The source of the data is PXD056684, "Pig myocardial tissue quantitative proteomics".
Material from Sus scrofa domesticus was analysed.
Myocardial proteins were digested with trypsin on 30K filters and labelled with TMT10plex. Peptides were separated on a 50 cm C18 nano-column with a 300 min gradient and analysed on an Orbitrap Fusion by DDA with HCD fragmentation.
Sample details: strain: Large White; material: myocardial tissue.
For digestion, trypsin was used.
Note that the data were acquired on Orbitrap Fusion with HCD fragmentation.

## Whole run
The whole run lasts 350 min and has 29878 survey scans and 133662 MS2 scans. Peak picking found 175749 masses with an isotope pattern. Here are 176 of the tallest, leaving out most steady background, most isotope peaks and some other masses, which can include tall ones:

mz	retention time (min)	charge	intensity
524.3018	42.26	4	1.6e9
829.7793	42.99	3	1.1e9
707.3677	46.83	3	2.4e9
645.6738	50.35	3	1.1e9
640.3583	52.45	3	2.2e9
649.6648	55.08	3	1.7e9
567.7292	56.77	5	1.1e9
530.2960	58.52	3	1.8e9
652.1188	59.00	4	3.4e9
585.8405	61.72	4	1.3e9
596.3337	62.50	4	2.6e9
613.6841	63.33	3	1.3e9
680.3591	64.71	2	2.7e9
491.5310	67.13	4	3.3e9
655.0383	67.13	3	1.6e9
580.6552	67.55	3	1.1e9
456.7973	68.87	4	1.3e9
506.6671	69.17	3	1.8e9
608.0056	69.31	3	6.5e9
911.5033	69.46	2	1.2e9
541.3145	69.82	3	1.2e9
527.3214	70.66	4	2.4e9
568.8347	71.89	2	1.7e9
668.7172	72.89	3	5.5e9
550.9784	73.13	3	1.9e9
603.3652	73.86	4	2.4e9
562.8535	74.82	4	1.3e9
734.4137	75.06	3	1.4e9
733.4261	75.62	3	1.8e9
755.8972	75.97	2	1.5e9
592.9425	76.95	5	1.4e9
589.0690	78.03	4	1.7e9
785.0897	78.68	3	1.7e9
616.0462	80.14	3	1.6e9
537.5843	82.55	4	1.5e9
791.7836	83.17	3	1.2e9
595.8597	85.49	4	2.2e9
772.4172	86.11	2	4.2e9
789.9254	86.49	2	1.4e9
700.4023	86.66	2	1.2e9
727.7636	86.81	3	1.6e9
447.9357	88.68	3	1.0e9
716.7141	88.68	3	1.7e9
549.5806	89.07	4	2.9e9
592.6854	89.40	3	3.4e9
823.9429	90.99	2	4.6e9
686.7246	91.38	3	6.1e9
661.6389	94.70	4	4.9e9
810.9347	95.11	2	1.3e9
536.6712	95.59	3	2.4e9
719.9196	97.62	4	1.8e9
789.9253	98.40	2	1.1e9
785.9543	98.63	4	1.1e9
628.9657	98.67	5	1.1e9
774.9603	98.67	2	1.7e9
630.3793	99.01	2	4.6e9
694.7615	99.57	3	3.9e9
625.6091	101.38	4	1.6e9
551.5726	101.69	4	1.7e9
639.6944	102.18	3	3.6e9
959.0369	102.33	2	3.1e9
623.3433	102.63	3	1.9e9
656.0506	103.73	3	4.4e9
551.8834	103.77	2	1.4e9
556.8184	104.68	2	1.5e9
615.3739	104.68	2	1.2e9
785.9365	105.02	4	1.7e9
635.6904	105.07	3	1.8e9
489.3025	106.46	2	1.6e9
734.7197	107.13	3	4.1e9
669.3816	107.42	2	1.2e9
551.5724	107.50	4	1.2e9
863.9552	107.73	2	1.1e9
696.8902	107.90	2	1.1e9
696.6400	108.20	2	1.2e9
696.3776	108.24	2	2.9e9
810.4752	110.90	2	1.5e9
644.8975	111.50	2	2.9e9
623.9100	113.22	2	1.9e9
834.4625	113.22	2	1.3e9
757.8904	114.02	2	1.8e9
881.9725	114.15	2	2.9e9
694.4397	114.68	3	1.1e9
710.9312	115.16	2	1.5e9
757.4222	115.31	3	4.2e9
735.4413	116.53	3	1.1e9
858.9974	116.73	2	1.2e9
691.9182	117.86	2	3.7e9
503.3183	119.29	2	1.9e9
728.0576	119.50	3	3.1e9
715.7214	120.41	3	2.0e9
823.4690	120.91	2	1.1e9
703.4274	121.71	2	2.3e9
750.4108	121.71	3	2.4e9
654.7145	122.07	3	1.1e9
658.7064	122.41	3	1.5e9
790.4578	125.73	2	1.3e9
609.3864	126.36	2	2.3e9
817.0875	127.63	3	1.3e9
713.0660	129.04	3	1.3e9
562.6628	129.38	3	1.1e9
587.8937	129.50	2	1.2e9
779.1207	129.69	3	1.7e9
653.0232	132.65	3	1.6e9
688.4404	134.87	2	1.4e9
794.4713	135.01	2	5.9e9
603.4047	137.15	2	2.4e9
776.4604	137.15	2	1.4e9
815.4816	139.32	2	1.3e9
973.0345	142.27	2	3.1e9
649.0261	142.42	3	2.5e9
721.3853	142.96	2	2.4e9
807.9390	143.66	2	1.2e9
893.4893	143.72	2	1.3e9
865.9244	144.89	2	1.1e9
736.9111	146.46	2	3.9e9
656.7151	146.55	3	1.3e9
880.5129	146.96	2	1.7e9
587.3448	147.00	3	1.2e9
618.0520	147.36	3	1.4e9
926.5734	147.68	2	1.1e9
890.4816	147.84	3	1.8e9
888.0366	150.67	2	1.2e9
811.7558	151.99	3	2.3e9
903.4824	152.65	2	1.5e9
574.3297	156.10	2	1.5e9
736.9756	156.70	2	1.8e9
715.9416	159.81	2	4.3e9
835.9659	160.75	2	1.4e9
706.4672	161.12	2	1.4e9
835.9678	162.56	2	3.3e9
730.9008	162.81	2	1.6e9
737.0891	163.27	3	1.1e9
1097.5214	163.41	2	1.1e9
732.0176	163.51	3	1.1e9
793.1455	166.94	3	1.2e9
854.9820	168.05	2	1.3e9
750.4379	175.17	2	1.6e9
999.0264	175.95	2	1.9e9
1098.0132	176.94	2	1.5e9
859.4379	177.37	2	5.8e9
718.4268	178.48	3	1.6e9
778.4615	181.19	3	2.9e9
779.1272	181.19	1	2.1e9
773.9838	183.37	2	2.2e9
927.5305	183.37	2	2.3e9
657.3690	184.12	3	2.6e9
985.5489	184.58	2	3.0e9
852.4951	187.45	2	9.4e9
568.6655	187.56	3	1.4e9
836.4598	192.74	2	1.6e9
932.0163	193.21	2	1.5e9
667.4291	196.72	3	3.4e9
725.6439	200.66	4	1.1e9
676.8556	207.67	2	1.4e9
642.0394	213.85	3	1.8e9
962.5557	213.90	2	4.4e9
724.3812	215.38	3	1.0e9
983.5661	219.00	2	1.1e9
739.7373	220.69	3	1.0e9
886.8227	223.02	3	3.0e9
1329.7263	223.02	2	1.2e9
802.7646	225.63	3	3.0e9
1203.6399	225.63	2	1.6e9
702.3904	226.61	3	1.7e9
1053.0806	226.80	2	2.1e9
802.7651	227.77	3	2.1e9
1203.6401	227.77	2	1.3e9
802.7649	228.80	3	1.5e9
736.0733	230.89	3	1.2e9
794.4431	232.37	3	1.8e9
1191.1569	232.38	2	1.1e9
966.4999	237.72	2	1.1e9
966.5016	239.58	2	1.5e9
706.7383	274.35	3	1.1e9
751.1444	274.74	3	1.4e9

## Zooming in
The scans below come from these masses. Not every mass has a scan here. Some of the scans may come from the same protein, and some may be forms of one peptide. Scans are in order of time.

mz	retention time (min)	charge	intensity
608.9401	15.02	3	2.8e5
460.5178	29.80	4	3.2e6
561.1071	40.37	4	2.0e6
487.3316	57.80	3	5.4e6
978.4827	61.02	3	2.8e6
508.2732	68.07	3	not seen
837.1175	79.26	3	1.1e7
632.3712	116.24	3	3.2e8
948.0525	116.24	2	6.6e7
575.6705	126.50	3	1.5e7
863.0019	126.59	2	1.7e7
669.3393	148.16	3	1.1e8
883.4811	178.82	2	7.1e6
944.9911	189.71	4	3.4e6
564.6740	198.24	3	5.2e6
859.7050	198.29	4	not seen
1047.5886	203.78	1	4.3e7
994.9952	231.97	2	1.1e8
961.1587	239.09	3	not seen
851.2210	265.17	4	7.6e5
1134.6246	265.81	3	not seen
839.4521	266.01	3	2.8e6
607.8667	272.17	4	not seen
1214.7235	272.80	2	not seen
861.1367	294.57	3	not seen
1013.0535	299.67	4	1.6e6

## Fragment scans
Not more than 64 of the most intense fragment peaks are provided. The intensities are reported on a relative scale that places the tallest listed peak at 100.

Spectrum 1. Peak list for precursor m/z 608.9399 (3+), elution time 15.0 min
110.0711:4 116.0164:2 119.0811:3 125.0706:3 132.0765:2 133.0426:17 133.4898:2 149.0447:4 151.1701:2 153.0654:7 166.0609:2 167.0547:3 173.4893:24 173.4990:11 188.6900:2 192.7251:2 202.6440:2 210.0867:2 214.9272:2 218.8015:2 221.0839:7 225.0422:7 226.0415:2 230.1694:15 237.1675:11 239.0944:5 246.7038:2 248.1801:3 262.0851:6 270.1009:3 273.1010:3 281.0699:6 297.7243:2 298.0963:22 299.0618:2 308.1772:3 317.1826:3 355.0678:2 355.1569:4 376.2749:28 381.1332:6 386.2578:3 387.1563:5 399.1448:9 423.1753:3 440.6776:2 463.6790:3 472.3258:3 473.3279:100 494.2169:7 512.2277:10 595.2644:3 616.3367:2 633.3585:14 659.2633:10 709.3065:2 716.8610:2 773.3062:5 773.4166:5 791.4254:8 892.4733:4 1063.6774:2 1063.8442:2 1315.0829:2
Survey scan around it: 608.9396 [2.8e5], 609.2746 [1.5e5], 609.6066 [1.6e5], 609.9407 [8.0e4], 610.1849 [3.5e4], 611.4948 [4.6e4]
Proposed sequence: C[Carbamidomethyl]HTIM[Oxidation]NC[Carbamidomethyl]TGTC[Carbamidomethyl]PK[TMT6plex]
Match confidence: 99%
Alternatives: nothing close
Interpreted peaks: 110.0711 (imm(H)), 133.0426 (a1), 230.1694 (tag ion), 237.1675 (y2++), 262.0851 (M[Oxidation]N internal), 270.1009 (a2), 298.0963 (b2), 317.1826 (y3++), 376.2749 (y1), 381.1332 (b3-H2O), 387.1563 (b6++), 399.1448 (b3), 473.3279 (y2), 494.2169 (b4-H2O), 512.2277 (b4), 595.2644 (b5-CH4SO), 616.3367 (y3-NH3), 633.3585 (y3), 659.2633 (b5), 709.3065 (b6-CH4SO), 773.3062 (b6), 773.4166 (y5-H2O), 791.4254 (y5), 892.4733 (y6)

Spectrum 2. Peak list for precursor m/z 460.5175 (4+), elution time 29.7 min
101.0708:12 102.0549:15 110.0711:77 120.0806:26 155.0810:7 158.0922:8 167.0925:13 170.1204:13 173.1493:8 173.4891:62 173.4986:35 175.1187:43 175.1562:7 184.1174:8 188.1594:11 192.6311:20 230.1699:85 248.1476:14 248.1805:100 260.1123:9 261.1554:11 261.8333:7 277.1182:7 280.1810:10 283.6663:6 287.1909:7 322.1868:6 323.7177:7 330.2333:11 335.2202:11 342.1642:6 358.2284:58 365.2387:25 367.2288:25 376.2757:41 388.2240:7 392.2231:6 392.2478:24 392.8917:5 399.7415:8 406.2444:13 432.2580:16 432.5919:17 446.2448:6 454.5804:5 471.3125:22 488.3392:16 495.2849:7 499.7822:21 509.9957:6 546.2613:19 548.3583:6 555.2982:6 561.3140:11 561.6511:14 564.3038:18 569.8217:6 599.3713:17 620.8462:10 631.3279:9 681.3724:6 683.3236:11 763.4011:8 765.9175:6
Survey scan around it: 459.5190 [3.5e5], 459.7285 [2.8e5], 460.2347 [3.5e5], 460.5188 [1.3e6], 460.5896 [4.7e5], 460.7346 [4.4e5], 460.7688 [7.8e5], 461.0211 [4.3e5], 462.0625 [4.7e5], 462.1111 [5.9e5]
Proposed sequence: [TMT6plex]-QLQLEAEEHRK[TMT6plex]
Match confidence: 99%
Alternatives: nothing close
Interpreted peaks: 101.0708 (imm(Q)), 102.0549 (imm(E)), 110.0711 (imm(H)), 230.1699 (tag ion), 330.2333 (a1), 335.2202 (y3++), 358.2284 (b1), 376.2757 (y1), 399.7415 (y4++), 471.3125 (b2), 499.7822 (y6++), 555.2982 (y7-H2O++), 564.3038 (y7++), 599.3713 (b3), 620.8462 (y8++)

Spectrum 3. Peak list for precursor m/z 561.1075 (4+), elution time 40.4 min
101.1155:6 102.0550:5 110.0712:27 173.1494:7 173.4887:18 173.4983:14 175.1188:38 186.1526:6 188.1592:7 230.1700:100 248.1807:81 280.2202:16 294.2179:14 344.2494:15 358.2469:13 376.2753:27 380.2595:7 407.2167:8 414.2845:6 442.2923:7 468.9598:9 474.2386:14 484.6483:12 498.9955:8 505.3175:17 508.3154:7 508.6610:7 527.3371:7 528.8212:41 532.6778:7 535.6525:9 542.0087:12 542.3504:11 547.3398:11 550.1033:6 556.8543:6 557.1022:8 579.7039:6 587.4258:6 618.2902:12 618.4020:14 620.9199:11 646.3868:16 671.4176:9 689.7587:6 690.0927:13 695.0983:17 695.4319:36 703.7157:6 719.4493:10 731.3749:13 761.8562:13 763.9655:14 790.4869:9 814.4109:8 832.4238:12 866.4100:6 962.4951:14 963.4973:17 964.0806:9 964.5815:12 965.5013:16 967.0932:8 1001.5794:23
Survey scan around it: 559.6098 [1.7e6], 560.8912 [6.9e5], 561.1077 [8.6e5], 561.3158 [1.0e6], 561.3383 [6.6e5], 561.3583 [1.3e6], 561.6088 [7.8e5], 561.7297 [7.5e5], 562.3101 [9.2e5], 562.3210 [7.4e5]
Proposed sequence: [TMT6plex]-K[TMT6plex]QPAK[TMT6plex]PNATLEK[TMT6plex]
Match confidence: 99%
Alternatives: nothing close
Interpreted peaks: 102.0550 (imm(E)), 230.1700 (tag ion), 294.2179 (b1++), 358.2469 (b2++), 376.2753 (y1), 414.2845 (b5+++), 442.2923 (b4++), 484.6483 (b7+++), 505.3175 (y2), 542.0087 (b9+++), 556.8543 (p-NH3++++), 557.1022 (p-NH3++++ iso1), 579.7039 (b10+++), 587.4258 (b1), 618.4020 (y3), 620.9199 (b5++), 719.4493 (y4), 763.9655 (y10++), 790.4869 (y5), 1001.5794 (y7)

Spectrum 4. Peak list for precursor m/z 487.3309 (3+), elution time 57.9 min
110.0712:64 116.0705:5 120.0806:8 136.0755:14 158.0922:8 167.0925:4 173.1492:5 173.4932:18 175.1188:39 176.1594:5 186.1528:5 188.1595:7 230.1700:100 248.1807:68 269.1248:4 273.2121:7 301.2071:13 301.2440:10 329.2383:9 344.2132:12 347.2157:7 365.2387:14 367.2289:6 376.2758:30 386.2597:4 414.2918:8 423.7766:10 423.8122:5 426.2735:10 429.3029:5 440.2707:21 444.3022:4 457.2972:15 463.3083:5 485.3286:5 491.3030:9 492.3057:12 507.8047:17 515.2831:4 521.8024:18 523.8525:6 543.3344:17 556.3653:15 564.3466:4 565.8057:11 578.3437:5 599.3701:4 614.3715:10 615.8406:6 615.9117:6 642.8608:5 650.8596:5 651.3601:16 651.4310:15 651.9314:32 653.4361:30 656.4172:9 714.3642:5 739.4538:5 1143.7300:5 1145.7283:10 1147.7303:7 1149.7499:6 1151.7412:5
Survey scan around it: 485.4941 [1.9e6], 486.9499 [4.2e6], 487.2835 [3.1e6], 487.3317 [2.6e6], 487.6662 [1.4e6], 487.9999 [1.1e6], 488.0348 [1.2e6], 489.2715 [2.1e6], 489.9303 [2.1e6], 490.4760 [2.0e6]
Proposed sequence: [TMT6plex]-AIAEIK[TMT6plex]K[TMT6plex]
Match confidence: 55%
Alternatives: [TMT6plex]-ALELK[TMT6plex]AK[TMT6plex] (prob. 10%); another sequence or form (prob. 35%)
The evidence is split between these peptides.
Interpreted peaks (first sequence): 230.1700 (tag ion), 273.2121 (a1), 301.2071 (b1), 376.2758 (y1), 414.2918 (b2), 423.8122 (y3++), 485.3286 (b3), 523.8525 (y5++), 614.3715 (b4)

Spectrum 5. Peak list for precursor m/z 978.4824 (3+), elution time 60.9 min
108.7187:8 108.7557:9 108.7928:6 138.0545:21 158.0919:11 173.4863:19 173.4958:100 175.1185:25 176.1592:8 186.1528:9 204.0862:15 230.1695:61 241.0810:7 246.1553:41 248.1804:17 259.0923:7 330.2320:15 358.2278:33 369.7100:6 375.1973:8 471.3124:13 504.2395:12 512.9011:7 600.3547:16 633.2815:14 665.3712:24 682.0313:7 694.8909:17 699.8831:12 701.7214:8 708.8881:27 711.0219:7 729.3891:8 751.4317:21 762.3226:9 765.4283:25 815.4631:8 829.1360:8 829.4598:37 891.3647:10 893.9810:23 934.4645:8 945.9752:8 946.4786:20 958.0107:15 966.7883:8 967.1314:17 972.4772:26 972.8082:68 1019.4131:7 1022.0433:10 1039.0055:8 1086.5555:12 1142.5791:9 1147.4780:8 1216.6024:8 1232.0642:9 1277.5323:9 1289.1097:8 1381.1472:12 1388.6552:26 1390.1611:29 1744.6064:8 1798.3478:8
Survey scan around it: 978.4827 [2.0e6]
Proposed sequence: [TMT6plex]-QLEEEK[TMT6plex]NSLQEQQEEEEEAR
Match confidence: 99%
Alternatives: nothing close
Interpreted peaks: 158.0919 (y1-NH3), 175.1185 (y1), 230.1695 (tag ion), 241.0810 (EE-H2O internal), 246.1553 (y2), 259.0923 (EE internal), 330.2320 (a1), 358.2278 (b1), 375.1973 (y3), 471.3124 (b2), 504.2395 (y4), 600.3547 (b3), 633.2815 (y5), 665.3712 (b7++), 699.8831 (b8-H2O++), 708.8881 (b8++), 729.3891 (b4), 762.3226 (y6), 765.4283 (b9++), 829.4598 (b10++), 891.3647 (y7), 893.9810 (b11++), 958.0107 (b12++), 972.4772 (p-H2O+++), 972.8082 (p-NH3+++), 1022.0433 (b13++), 1086.5555 (b14++), 1147.4780 (y9), 1232.0642 (y18++)

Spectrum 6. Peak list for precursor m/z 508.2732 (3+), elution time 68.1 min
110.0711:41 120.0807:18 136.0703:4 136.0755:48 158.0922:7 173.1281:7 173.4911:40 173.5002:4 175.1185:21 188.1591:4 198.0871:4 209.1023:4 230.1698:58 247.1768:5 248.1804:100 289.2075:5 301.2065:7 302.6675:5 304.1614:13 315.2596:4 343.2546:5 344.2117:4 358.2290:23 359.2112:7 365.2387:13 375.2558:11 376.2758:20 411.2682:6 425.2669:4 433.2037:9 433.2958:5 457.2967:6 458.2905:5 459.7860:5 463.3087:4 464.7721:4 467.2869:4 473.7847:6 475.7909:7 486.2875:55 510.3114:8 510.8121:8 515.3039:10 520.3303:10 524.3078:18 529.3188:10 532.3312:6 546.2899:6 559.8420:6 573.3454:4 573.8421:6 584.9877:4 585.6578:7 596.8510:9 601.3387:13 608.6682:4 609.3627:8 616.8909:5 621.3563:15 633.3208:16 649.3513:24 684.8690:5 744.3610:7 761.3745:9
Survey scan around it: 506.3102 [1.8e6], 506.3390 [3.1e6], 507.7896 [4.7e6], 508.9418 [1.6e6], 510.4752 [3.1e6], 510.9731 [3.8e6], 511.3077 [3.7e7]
Proposed sequence: [TMT6plex]-QQYLQSIEER
Match confidence: 99%
Alternatives: nothing close
Interpreted peaks: 136.0755 (imm(Y)), 158.0922 (y1-NH3), 175.1185 (y1), 230.1698 (tag ion), 304.1614 (y2), 358.2290 (b1), 433.2037 (y3), 458.2905 (a2), 486.2875 (b2), 546.2899 (y4), 621.3563 (a3), 633.3208 (y5), 649.3513 (b3), 761.3745 (y6)

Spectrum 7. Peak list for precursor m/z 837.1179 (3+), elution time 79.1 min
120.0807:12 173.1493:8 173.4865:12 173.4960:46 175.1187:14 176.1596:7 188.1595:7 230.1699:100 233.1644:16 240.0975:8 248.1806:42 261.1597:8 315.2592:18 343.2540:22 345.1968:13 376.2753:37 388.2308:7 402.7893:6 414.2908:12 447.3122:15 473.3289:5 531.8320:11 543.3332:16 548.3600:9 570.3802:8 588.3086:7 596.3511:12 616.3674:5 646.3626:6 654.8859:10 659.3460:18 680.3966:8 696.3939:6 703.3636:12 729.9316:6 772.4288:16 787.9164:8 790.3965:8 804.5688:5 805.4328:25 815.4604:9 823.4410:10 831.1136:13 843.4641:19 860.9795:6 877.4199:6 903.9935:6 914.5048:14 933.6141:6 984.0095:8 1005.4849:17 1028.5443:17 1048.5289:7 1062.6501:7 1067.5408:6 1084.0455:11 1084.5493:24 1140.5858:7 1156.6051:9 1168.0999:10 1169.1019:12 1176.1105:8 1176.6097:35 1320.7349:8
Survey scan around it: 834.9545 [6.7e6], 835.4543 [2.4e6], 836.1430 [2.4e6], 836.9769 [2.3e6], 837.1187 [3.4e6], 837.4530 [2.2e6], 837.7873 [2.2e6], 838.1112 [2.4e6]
Proposed sequence: [TMT6plex]-IAEC[Carbamidomethyl]SSQLAEEEEK[TMT6plex]AK[TMT6plex]
Match confidence: 99%
Alternatives: nothing close
Interpreted peaks: 230.1699 (tag ion), 315.2592 (a1), 343.2540 (b1), 376.2753 (y1), 402.7893 (y3++), 414.2908 (b2), 447.3122 (y2), 531.8320 (y5++), 543.3332 (b3), 596.3511 (y6++), 696.3939 (y8++), 703.3636 (b4), 790.3965 (b5), 804.5688 (y3), 831.1136 (p-H2O+++), 877.4199 (b6), 903.9935 (y12++), 933.6141 (y4), 984.0095 (y13++), 1005.4849 (b7), 1048.5289 (y14++), 1062.6501 (y5), 1067.5408 (b15++), 1084.0455 (y15++), 1084.5493 (y15++ iso1), 1320.7349 (y7)

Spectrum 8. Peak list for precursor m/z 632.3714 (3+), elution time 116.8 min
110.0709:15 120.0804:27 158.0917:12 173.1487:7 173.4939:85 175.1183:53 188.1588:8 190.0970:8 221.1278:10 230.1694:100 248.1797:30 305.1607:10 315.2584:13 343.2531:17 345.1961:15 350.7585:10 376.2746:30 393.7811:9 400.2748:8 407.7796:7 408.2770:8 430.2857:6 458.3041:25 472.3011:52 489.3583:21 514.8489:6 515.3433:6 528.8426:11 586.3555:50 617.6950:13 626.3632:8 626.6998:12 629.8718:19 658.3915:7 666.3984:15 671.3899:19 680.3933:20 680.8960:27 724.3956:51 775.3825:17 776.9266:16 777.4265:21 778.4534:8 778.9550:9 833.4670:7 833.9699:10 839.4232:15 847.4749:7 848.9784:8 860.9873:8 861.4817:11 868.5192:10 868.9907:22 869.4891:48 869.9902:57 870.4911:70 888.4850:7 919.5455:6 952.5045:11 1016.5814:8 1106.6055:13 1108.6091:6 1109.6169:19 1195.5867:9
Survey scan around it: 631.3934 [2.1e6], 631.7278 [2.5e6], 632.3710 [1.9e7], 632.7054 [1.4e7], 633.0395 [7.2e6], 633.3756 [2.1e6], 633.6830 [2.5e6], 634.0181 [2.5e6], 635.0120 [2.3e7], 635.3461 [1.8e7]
Proposed sequence: [TMT6plex]-IK[TMT6plex]NEIDSTLTFR
Match confidence: 99%
Alternatives: nothing close
Interpreted peaks: 120.0804 (imm(F)), 158.0917 (y1-NH3), 175.1183 (y1), 230.1694 (tag ion), 305.1607 (y2-NH3), 315.2584 (a1), 343.2531 (b1), 350.7585 (b2++), 407.7796 (b3++), 472.3011 (b4++), 528.8426 (b5++), 586.3555 (b6++), 626.3632 (p-H2O+++), 626.6998 (p-NH3+++), 629.8718 (b7++), 671.3899 (b8-H2O++), 680.3933 (b8++), 680.8960 (b8++ iso1), 724.3956 (y6), 776.9266 (y11++), 777.4265 (y11++ iso1), 778.4534 (b10-H2O++), 778.9550 (b10-NH3++), 839.4232 (y7), 860.9873 (b11++), 861.4817 (b11++ iso1), 952.5045 (y8), 1195.5867 (y10)

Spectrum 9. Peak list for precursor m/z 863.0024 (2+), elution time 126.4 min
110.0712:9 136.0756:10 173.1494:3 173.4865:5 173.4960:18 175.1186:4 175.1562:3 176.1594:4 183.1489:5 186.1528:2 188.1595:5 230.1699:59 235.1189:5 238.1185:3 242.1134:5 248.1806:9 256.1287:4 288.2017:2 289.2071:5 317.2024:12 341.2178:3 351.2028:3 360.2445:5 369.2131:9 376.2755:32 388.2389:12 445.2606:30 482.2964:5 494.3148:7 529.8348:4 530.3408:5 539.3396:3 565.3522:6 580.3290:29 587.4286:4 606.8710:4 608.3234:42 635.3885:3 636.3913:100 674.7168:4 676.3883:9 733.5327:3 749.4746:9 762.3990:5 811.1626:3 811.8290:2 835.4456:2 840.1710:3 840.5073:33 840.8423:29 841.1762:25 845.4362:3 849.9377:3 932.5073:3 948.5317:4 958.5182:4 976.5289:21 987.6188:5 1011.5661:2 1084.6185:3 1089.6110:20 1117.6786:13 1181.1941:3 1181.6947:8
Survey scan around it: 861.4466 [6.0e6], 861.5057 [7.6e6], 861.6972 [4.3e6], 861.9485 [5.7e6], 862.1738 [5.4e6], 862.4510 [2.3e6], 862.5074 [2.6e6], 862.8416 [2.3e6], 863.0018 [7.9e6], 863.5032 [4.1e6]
Proposed sequence: [TMT6plex]-SAGYPGTLIPYK[TMT6plex]
Match confidence: 99%
Alternatives: nothing close
Interpreted peaks: 136.0756 (imm(Y)), 230.1699 (tag ion), 238.1185 (PGT-H2O internal), 256.1287 (PGT internal), 289.2071 (a1), 317.2024 (b1), 360.2445 (a2), 369.2131 (PGTL internal), 376.2755 (y1), 388.2389 (b2), 445.2606 (b3), 482.2964 (PGTLI internal), 539.3396 (y2), 580.3290 (a4), 608.3234 (b4), 636.3913 (y3), 749.4746 (y4), 762.3990 (b6), 845.4362 (b7-H2O), 948.5317 (a8), 958.5182 (b8-H2O), 976.5289 (b8), 1089.6110 (b9), 1117.6786 (y8)

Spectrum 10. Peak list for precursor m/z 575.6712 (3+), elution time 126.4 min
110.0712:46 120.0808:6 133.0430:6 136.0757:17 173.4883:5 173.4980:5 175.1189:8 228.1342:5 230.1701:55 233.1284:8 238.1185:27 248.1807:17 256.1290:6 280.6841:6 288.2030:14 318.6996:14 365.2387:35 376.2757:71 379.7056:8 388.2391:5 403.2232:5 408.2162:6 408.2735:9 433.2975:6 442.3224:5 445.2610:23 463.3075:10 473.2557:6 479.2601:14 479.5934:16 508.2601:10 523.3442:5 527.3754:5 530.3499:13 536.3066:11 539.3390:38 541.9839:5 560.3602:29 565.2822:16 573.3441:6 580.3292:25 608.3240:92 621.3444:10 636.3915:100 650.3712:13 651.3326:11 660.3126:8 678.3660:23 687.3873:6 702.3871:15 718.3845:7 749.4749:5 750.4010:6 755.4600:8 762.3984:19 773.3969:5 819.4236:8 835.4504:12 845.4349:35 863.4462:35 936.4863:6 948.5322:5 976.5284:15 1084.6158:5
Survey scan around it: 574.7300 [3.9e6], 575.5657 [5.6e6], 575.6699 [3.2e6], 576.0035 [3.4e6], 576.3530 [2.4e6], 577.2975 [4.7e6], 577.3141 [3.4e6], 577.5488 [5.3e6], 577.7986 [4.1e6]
The same neutral mass as scan 9, at another charge and at about the same time. The peaks in common include that scan's b3, b4, b6, b8, y1, y2, y3 and y4.
Proposed sequence: [TMT6plex]-SAGYPGTLIPYK[TMT6plex]
Match confidence: 99%
Alternatives: nothing close
Interpreted peaks: 136.0757 (imm(Y)), 230.1701 (tag ion), 238.1185 (PGT-H2O internal), 256.1290 (PGT internal), 318.6996 (y3++), 376.2757 (y1), 388.2391 (b2), 445.2610 (b3), 539.3390 (y2), 580.3292 (a4), 608.3240 (b4), 636.3915 (y3), 749.4749 (y4), 762.3984 (b6), 835.4504 (a7), 845.4349 (b7-H2O), 863.4462 (b7), 948.5322 (a8), 976.5284 (b8)

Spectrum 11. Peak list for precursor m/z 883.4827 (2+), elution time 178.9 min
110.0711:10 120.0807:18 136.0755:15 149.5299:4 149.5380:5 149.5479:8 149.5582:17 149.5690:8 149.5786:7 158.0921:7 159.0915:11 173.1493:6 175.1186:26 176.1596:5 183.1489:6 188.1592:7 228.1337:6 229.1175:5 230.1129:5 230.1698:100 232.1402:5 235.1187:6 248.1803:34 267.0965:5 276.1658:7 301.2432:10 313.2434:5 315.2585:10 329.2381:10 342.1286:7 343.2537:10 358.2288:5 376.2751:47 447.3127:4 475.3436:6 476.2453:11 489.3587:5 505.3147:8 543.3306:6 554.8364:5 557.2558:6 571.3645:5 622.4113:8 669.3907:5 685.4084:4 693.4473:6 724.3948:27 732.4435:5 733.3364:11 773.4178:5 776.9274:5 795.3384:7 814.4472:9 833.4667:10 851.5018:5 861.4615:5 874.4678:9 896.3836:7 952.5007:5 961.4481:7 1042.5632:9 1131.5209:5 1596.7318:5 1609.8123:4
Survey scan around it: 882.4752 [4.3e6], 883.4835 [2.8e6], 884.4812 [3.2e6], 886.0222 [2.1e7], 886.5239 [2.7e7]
Relative to scan 8, this peptide measures about 129.14 Da lighter. Shared peaks include scan 8's b1, y1, y6 and y8.
Proposed sequence: [TMT6plex]-IK[Succinyl]NEIDSTLTFR
Match confidence: 90%
Alternatives: nothing close
Interpreted peaks: 120.0807 (imm(F)), 158.0921 (y1-NH3), 175.1186 (y1), 230.1698 (tag ion), 315.2585 (a1), 343.2537 (b1), 571.3645 (b2), 685.4084 (b3), 724.3948 (y6), 814.4472 (b4), 874.4678 (p-H2O++), 952.5007 (y8), 1042.5632 (b6)

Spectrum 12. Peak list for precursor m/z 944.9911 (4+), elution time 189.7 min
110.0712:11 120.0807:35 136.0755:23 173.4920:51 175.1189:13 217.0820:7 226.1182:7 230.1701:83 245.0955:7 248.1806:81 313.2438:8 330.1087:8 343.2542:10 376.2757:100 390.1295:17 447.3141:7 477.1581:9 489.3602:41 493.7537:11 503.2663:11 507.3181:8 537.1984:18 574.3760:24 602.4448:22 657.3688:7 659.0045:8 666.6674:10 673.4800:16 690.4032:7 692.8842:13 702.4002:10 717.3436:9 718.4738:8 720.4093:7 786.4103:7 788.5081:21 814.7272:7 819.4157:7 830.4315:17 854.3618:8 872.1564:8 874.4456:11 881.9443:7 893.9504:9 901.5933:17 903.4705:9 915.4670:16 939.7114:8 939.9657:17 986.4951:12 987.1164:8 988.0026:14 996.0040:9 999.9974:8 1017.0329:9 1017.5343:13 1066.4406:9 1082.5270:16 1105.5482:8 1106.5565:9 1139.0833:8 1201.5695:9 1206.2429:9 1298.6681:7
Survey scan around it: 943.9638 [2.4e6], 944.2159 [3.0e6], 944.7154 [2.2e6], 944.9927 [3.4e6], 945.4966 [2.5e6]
Proposed sequence: [TMT6plex]-TGDK[TMT6plex]PHM[Oxidation]QTYEIDLNNC[Carbamidomethyl]GPMVLDALIK[TMT6plex]
Match confidence: 75%
Alternatives: [TMT6plex]-TGDK[TMT6plex]PHMQTYEIDLNNC[Carbamidomethyl]GPM[Oxidation]VLDALIK[TMT6plex] (prob. 15%)
Too few site-determining ions to place the modification firmly.
Interpreted peaks (first sequence): 110.0712 (imm(H)), 136.0755 (imm(Y)), 230.1701 (tag ion), 376.2757 (y1), 489.3602 (y2), 503.2663 (b3), 602.4448 (y3), 673.4800 (y4), 788.5081 (y5), 881.9443 (b11++), 901.5933 (y6), 996.0040 (b13++)

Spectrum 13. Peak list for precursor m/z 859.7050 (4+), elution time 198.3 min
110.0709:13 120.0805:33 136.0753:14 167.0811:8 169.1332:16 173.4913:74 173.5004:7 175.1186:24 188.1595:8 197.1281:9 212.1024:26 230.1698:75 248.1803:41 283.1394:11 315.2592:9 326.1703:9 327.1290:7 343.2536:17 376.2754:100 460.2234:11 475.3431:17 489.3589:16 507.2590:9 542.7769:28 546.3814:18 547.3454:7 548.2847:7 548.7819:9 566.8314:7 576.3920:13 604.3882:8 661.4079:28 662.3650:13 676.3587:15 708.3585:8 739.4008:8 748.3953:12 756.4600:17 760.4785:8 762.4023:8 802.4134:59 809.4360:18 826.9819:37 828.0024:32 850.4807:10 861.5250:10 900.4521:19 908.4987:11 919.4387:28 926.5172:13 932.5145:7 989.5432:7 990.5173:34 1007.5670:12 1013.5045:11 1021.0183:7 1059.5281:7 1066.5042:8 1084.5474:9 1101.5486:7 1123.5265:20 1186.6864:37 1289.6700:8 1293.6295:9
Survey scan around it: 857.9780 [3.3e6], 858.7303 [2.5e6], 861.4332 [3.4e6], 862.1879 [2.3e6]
Proposed sequence: [TMT6plex]-GIETGDPNAVVIGLAPEHFHYQILNQAFR
Match confidence: 90%
Alternatives: nothing close
Interpreted peaks: 110.0709 (imm(H)), 120.0805 (imm(F)), 136.0753 (imm(Y)), 175.1186 (y1), 230.1698 (tag ion), 748.3953 (y6), 802.4134 (b6), 900.4521 (y14++), 989.5432 (y8), 1013.5045 (b8), 1021.0183 (y17++), 1084.5474 (b9), 1289.6700 (y10)
Probable co-eluting peptide: [TMT6plex]-VM[Oxidation]AENEFGIGVPVETVDAVK[TMT6plex]/3 at m/z 860.13, with 376.2754 (y1), 475.3431 (y2), 546.3814 (y3), 661.4079 (y4), 760.4785 (y5), 861.5250 (y6), 919.4387 (b6), 1066.5042 (b7), 1123.5265 (b8), 1186.6864 (y9), 1293.6295 (b10)

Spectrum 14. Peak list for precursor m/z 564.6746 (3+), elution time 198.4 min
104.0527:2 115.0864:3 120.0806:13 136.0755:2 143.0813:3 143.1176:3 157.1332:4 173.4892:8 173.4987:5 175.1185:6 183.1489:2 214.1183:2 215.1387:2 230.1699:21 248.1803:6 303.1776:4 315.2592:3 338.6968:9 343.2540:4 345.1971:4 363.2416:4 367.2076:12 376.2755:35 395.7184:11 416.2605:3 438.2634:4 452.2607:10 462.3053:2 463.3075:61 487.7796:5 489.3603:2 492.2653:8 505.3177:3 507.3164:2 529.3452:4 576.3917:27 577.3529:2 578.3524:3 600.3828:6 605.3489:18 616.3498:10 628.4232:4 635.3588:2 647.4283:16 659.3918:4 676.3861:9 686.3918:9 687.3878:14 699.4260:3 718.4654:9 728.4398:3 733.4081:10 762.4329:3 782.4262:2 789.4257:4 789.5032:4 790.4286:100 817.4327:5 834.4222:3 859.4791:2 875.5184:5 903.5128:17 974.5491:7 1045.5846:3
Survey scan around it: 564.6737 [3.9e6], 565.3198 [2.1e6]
Proposed sequence: [TMT6plex]-DFLAGGIAAAISK[TMT6plex]
Match confidence: 99%
Alternatives: nothing close
Interpreted peaks: 115.0864 (AA-CO internal), 120.0806 (imm(F)), 143.0813 (AA internal), 214.1183 (AAA internal), 230.1699 (tag ion), 345.1971 (b1), 376.2755 (y1), 463.3075 (y2), 492.2653 (b2), 576.3917 (y3), 577.3529 (a3), 605.3489 (b3), 647.4283 (y4), 676.3861 (b4), 718.4654 (y5), 733.4081 (b5), 762.4329 (a6), 789.5032 (y6), 790.4286 (b6), 875.5184 (a7), 903.5128 (b7), 974.5491 (b8), 1045.5846 (b9)

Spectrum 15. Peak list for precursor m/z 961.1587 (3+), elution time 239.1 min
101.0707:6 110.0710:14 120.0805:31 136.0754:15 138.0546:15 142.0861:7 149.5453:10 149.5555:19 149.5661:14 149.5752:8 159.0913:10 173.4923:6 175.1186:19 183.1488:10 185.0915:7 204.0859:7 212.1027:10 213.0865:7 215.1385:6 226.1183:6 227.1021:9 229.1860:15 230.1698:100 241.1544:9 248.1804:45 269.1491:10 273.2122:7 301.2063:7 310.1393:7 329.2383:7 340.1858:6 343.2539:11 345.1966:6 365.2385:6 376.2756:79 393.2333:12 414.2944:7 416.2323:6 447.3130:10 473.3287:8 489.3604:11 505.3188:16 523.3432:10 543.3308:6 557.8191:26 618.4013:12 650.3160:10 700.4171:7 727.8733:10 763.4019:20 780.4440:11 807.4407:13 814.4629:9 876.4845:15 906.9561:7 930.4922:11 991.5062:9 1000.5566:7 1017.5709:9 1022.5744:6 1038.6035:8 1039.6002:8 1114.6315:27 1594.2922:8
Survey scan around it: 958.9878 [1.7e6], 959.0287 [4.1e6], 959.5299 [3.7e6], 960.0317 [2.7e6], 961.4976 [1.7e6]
Proposed sequence: [TMT6plex]-YPC[Carbamidomethyl]LLDADGDAISFPPITNSEK[TMT6plex]
Match confidence: 90%
Alternatives: nothing close
Interpreted peaks: 120.0805 (imm(F)), 136.0754 (imm(Y)), 230.1698 (tag ion), 365.2385 (a1), 376.2756 (y1), 393.2333 (b1), 505.3188 (y2), 557.8191 (y8++), 650.3160 (b3), 763.4019 (b4), 807.4407 (y5), 876.4845 (b5), 991.5062 (b6), 1000.5566 (y7-NH3), 1017.5709 (y7), 1114.6315 (y8)

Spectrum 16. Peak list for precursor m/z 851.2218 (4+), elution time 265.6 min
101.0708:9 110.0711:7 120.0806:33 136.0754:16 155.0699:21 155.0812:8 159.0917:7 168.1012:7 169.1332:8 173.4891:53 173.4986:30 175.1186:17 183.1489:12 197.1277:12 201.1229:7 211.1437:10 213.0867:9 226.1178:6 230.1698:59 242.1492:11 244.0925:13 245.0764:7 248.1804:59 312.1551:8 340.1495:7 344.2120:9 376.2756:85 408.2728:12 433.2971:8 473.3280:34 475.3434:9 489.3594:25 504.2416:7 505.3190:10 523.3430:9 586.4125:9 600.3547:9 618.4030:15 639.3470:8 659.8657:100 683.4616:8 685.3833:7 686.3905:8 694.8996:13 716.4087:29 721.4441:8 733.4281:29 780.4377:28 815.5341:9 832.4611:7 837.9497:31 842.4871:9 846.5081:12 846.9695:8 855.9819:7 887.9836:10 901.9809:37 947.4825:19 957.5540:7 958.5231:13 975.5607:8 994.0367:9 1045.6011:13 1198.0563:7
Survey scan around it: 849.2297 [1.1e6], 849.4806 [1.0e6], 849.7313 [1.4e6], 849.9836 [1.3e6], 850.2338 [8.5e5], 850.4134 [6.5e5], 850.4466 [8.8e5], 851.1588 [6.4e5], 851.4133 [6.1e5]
Proposed sequence: [TMT6plex]-K[TMT6plex]LDGETTDLQDQIAELQAQIDELK[TMT6plex]
Match confidence: 99%
Alternatives: nothing close
Interpreted peaks: 101.0708 (imm(Q)), 230.1698 (tag ion), 242.1492 (LQ internal), 244.0925 (QD internal), 245.0764 (DE internal), 376.2756 (y1), 408.2728 (b3++), 489.3594 (y2), 618.4030 (y3), 659.8657 (b8++), 716.4087 (b9++), 733.4281 (y4), 780.4377 (b10++), 815.5341 (b3), 837.9497 (b11++), 846.5081 (y5), 846.9695 (p-NH3++++), 855.9819 (y13-NH3++), 901.9809 (b12++), 957.5540 (y6-NH3), 958.5231 (b13++), 994.0367 (b14++), 1045.6011 (y7)

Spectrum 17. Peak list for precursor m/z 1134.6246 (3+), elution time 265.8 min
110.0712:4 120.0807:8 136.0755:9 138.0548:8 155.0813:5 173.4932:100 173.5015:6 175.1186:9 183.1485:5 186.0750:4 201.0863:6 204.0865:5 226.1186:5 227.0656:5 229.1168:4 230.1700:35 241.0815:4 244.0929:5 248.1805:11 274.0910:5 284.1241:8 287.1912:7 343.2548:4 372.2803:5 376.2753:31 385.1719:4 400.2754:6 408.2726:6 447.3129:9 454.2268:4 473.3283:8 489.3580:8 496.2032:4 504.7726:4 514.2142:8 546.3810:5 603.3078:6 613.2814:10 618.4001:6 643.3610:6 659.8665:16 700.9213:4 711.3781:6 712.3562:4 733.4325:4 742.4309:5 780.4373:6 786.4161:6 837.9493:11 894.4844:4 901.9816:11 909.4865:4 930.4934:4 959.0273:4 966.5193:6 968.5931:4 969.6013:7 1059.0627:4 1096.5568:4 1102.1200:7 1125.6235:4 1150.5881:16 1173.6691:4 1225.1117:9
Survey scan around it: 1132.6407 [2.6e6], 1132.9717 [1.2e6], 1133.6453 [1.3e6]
The same neutral mass as scan 16, in a different charge state and at about the same time. The peaks in common include that scan's b8++, b10++, b11++, b12++, y1, y2, y3 and y4.
Proposed sequence: [TMT6plex]-K[TMT6plex]LDGETTDLQDQIAELQAQIDELK[TMT6plex]
Match confidence: 90%
Alternatives: nothing close
Interpreted peaks: 230.1700 (tag ion), 376.2753 (y1), 408.2726 (b3++), 489.3580 (y2), 618.4001 (y3), 659.8665 (b8++), 733.4325 (y4), 780.4373 (b10++), 837.9493 (b11++), 901.9816 (b12++), 1173.6691 (y8)

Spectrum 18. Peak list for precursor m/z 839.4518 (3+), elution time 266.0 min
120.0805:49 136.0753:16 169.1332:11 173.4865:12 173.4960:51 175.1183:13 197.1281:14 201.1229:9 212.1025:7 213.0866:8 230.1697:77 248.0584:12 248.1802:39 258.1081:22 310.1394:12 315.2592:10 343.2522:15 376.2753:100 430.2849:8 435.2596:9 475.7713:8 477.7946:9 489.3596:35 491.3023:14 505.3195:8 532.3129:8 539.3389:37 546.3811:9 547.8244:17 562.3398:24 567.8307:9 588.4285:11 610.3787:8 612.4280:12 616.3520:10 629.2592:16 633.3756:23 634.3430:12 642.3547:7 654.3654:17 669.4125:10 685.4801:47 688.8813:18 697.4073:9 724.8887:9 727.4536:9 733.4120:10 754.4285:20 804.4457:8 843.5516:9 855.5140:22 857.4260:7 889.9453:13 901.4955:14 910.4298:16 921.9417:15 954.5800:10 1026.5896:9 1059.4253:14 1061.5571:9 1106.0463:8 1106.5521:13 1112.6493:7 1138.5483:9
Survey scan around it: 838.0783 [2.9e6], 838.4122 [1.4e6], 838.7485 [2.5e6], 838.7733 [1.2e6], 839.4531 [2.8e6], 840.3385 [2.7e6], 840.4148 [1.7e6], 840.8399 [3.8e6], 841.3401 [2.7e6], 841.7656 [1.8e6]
Proposed sequence: [TMT6plex]-IVGLDQVTGMAETAFGSAYK[TMT6plex]
Match confidence: 99%
Alternatives: nothing close
Interpreted peaks: 120.0805 (imm(F)), 136.0753 (imm(Y)), 230.1697 (tag ion), 315.2592 (a1), 343.2522 (b1), 376.2753 (y1), 539.3389 (y2), 610.3787 (y3), 612.4280 (b4), 697.4073 (y4), 727.4536 (b5), 754.4285 (y5), 855.5140 (b6), 901.4955 (y6), 954.5800 (b7), 1112.6493 (b9)

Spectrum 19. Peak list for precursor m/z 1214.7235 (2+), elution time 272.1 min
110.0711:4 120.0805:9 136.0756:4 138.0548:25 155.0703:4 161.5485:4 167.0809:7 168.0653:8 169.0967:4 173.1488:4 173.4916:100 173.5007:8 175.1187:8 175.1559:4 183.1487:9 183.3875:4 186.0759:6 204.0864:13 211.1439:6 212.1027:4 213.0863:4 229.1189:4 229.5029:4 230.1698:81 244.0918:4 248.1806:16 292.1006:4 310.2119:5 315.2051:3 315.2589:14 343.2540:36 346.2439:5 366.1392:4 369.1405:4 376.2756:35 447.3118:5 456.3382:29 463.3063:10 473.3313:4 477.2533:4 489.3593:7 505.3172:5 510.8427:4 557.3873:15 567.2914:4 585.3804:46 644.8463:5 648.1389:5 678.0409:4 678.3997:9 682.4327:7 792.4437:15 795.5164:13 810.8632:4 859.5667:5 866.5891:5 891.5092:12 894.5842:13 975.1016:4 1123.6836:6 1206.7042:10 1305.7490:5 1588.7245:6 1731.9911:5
Proposed sequence: [TMT6plex]-LLEPLVTQVTTLVNTNSK[TMT6plex]
Match confidence: 98%
Alternatives: nothing close
Interpreted peaks: 230.1698 (tag ion), 310.2119 (PLV internal), 315.2589 (a1), 343.2540 (b1), 376.2756 (y1), 456.3382 (b2), 463.3063 (y2), 557.3873 (a3), 585.3804 (b3), 678.3997 (y4), 682.4327 (b4), 792.4437 (y5), 795.5164 (b5), 866.5891 (a6), 891.5092 (y6), 894.5842 (b6), 1123.6836 (b8), 1305.7490 (y10)

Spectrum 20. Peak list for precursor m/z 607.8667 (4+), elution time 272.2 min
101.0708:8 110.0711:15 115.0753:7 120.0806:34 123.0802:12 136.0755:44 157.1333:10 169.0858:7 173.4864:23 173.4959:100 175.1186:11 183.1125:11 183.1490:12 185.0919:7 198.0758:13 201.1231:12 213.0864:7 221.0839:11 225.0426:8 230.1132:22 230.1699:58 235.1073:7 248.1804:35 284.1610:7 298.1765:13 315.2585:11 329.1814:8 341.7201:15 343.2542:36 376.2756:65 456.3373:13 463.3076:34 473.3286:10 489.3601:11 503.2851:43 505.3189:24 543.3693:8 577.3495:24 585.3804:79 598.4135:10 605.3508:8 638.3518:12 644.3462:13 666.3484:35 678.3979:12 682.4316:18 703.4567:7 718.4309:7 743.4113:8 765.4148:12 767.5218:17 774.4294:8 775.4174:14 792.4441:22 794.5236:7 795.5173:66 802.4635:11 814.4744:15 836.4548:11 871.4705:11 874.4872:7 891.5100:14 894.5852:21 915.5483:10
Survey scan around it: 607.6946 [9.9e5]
The same neutral mass as scan 19, in a different charge state and at about the same time. Recurring here: scan 19's b4, b5, b6, y1, y2, y4, y5 and y6.
Proposed sequence: [TMT6plex]-LLEPLVTQVTTLVNTNSK[TMT6plex]
Match confidence: 98%
Alternatives: nothing close
Interpreted peaks: 101.0708 (imm(Q)), 230.1699 (tag ion), 315.2585 (a1), 329.1814 (VTQ internal), 343.2542 (b1), 376.2756 (y1), 456.3373 (b2), 463.3076 (y2), 577.3495 (y3), 585.3804 (b3), 678.3979 (y4), 682.4316 (b4), 767.5218 (a5), 774.4294 (y5-H2O), 775.4174 (y5-NH3), 792.4441 (y5), 795.5173 (b5), 874.4872 (y6-NH3), 891.5100 (y6), 894.5852 (b6)

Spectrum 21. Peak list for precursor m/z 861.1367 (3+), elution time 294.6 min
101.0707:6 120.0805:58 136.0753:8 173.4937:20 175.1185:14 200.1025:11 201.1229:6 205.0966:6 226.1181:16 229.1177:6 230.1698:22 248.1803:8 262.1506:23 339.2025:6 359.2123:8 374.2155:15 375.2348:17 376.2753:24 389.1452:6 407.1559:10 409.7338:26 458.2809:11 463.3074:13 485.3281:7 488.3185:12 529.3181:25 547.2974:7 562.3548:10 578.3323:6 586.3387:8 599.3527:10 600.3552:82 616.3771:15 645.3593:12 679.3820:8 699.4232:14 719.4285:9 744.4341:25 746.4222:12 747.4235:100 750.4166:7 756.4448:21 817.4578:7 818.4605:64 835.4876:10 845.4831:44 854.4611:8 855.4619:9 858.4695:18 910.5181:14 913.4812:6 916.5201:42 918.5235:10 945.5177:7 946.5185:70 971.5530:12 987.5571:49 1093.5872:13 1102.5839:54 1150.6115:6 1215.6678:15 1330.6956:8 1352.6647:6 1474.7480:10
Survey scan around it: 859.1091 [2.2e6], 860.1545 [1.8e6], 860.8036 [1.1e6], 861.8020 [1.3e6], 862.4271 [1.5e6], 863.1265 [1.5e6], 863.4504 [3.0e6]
Proposed sequence: [TMT6plex]-DGLALGPGPFVTALEYATDSK[TMT6plex] picked at isotope +1
Match confidence: 98%
Alternatives: nothing close
Interpreted peaks: 120.0805 (imm(F)), 136.0753 (imm(Y)), 230.1698 (tag ion), 376.2753 (y1), 463.3074 (y2), 578.3323 (y3), 586.3387 (b4), 679.3820 (y4), 699.4232 (b5), 750.4166 (y5), 756.4448 (b6), 835.4876 (b7-H2O), 910.5181 (b8), 913.4812 (y6)

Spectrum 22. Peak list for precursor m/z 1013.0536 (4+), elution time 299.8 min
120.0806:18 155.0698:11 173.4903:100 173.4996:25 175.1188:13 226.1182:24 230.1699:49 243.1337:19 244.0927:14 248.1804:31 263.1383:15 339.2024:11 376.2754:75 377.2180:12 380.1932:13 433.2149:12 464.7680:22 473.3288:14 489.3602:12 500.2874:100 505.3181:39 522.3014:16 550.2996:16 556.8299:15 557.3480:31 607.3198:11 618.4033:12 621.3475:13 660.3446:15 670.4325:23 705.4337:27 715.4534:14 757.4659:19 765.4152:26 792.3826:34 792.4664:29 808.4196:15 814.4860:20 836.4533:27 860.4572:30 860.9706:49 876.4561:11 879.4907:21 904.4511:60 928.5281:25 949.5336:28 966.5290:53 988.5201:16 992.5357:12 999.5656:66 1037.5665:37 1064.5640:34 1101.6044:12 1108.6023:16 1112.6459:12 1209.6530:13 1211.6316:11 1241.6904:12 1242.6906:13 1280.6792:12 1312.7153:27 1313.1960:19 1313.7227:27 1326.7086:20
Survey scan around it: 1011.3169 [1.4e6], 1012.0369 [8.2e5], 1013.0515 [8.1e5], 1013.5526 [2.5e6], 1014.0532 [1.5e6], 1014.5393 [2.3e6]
Proposed sequence: [TMT6plex]-VLDLSGNALEALPPGQGLGPAEPPSLPQLQSLNLSGNR
Match confidence: 90%
Alternatives: nothing close
Interpreted peaks: 175.1188 (y1), 226.1182 (GPA internal), 230.1699 (tag ion), 339.2024 (LPQ internal), 380.1932 (PPGQ internal), 433.2149 (y4), 550.2996 (PPGQGL internal), 557.3480 (b3), 660.3446 (y6), 670.4325 (b4), 757.4659 (b5), 814.4860 (b6), 860.4572 (y8), 860.9706 (y16++), 928.5281 (b7), 988.5201 (y9), 999.5656 (b8), 1101.6044 (y10), 1112.6459 (b9), 1241.6904 (b10), 1242.6906 (b10 iso1), 1326.7086 (y12)

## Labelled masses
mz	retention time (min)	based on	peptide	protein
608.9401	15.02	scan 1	C[Carbamidomethyl]HTIM[Oxidation]NC[Carbamidomethyl]TGTC[Carbamidomethyl]PK[TMT6plex]	SDHB
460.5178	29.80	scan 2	[TMT6plex]-QLQLEAEEHRK[TMT6plex]	Leucine-rich repeat-containing protein 47 (A0A8D1ZCI9)
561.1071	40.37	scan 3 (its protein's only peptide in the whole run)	[TMT6plex]-K[TMT6plex]QPAK[TMT6plex]PNATLEK[TMT6plex]	CERS4 (rests on one peptide)
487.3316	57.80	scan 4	[TMT6plex]-AIAEIK[TMT6plex]K[TMT6plex] (uncertain)	SDHB, if the peptide is right
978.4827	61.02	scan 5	[TMT6plex]-QLEEEK[TMT6plex]NSLQEQQEEEEEAR	Myosin-10 (A0A480HB69)
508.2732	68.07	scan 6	[TMT6plex]-QQYLQSIEER	SDHB
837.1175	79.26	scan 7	[TMT6plex]-IAEC[Carbamidomethyl]SSQLAEEEEK[TMT6plex]AK[TMT6plex]	Myosin-10 (A0A480HB69)
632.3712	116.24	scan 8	[TMT6plex]-IK[TMT6plex]NEIDSTLTFR	SDHB
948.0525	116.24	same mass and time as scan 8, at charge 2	[TMT6plex]-IK[TMT6plex]NEIDSTLTFR	SDHB
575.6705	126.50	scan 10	[TMT6plex]-SAGYPGTLIPYK[TMT6plex]	DHRS11
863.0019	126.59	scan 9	[TMT6plex]-SAGYPGTLIPYK[TMT6plex]	DHRS11
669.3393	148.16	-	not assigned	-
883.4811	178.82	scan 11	[TMT6plex]-IK[Succinyl]NEIDSTLTFR	SDHB
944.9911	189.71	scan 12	[TMT6plex]-TGDK[TMT6plex]PHM[Oxidation]QTYEIDLNNC[Carbamidomethyl]GPMVLDALIK[TMT6plex] (site uncertain)	SDHB
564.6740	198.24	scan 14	[TMT6plex]-DFLAGGIAAAISK[TMT6plex]	SLC25A6
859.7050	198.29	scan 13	[TMT6plex]-GIETGDPNAVVIGLAPEHFHYQILNQAFR	Haloacid dehalogenase-like hydrolase domain-containing protein 2 (A0A480N385)
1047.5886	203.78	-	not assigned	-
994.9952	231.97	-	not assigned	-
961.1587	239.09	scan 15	[TMT6plex]-YPC[Carbamidomethyl]LLDADGDAISFPPITNSEK[TMT6plex]	Leucine-rich repeat-containing protein 47 (A0A8D1ZCI9)
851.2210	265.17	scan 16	[TMT6plex]-K[TMT6plex]LDGETTDLQDQIAELQAQIDELK[TMT6plex]	Myosin-10 (A0A480HB69)
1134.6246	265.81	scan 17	[TMT6plex]-K[TMT6plex]LDGETTDLQDQIAELQAQIDELK[TMT6plex]	Myosin-10 (A0A480HB69)
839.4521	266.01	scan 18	[TMT6plex]-IVGLDQVTGMAETAFGSAYK[TMT6plex]	Myosin-10 (A0A480HB69)
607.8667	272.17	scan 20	[TMT6plex]-LLEPLVTQVTTLVNTNSK[TMT6plex]	CTNNA1
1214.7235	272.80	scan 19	[TMT6plex]-LLEPLVTQVTTLVNTNSK[TMT6plex]	CTNNA1
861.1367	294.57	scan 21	[TMT6plex]-DGLALGPGPFVTALEYATDSK[TMT6plex] picked at isotope +1	Haloacid dehalogenase-like hydrolase domain-containing protein 2 (A0A480N385)
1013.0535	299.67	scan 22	[TMT6plex]-VLDLSGNALEALPPGQGLGPAEPPSLPQLQSLNLSGNR	Leucine-rich repeat-containing protein 47 (A0A8D1ZCI9)

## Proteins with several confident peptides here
- Scans 1, 6, 8, 11 and 12: 4 peptides of Succinate dehydrogenase [ubiquinone] iron-sulfur subunit, mitochondrial (SDHB, Q007T0). These scans cover residues 52-90, 168-177 and 243-255 of its 280 residues. Scan 4 may belong here too.
- Scans 2, 15 and 22: 3 peptides of Leucine-rich repeat-containing protein 47 (A0A8D1ZCI9). These scans cover residues 104-141, 415-425 and 448-469 of its 583 residues.
- Scans 5, 7, 16, 17 and 18: 4 peptides of Myosin-10 (A0A480HB69). These scans cover residues 618-637, 1001-1016, 1052-1075 and 1333-1352 of its 2044 residues.
- Scans 13 and 21: 2 peptides of Haloacid dehalogenase-like hydrolase domain-containing protein 2 (A0A480N385). These scans cover residues 104-132 and 153-173 of its 213 residues.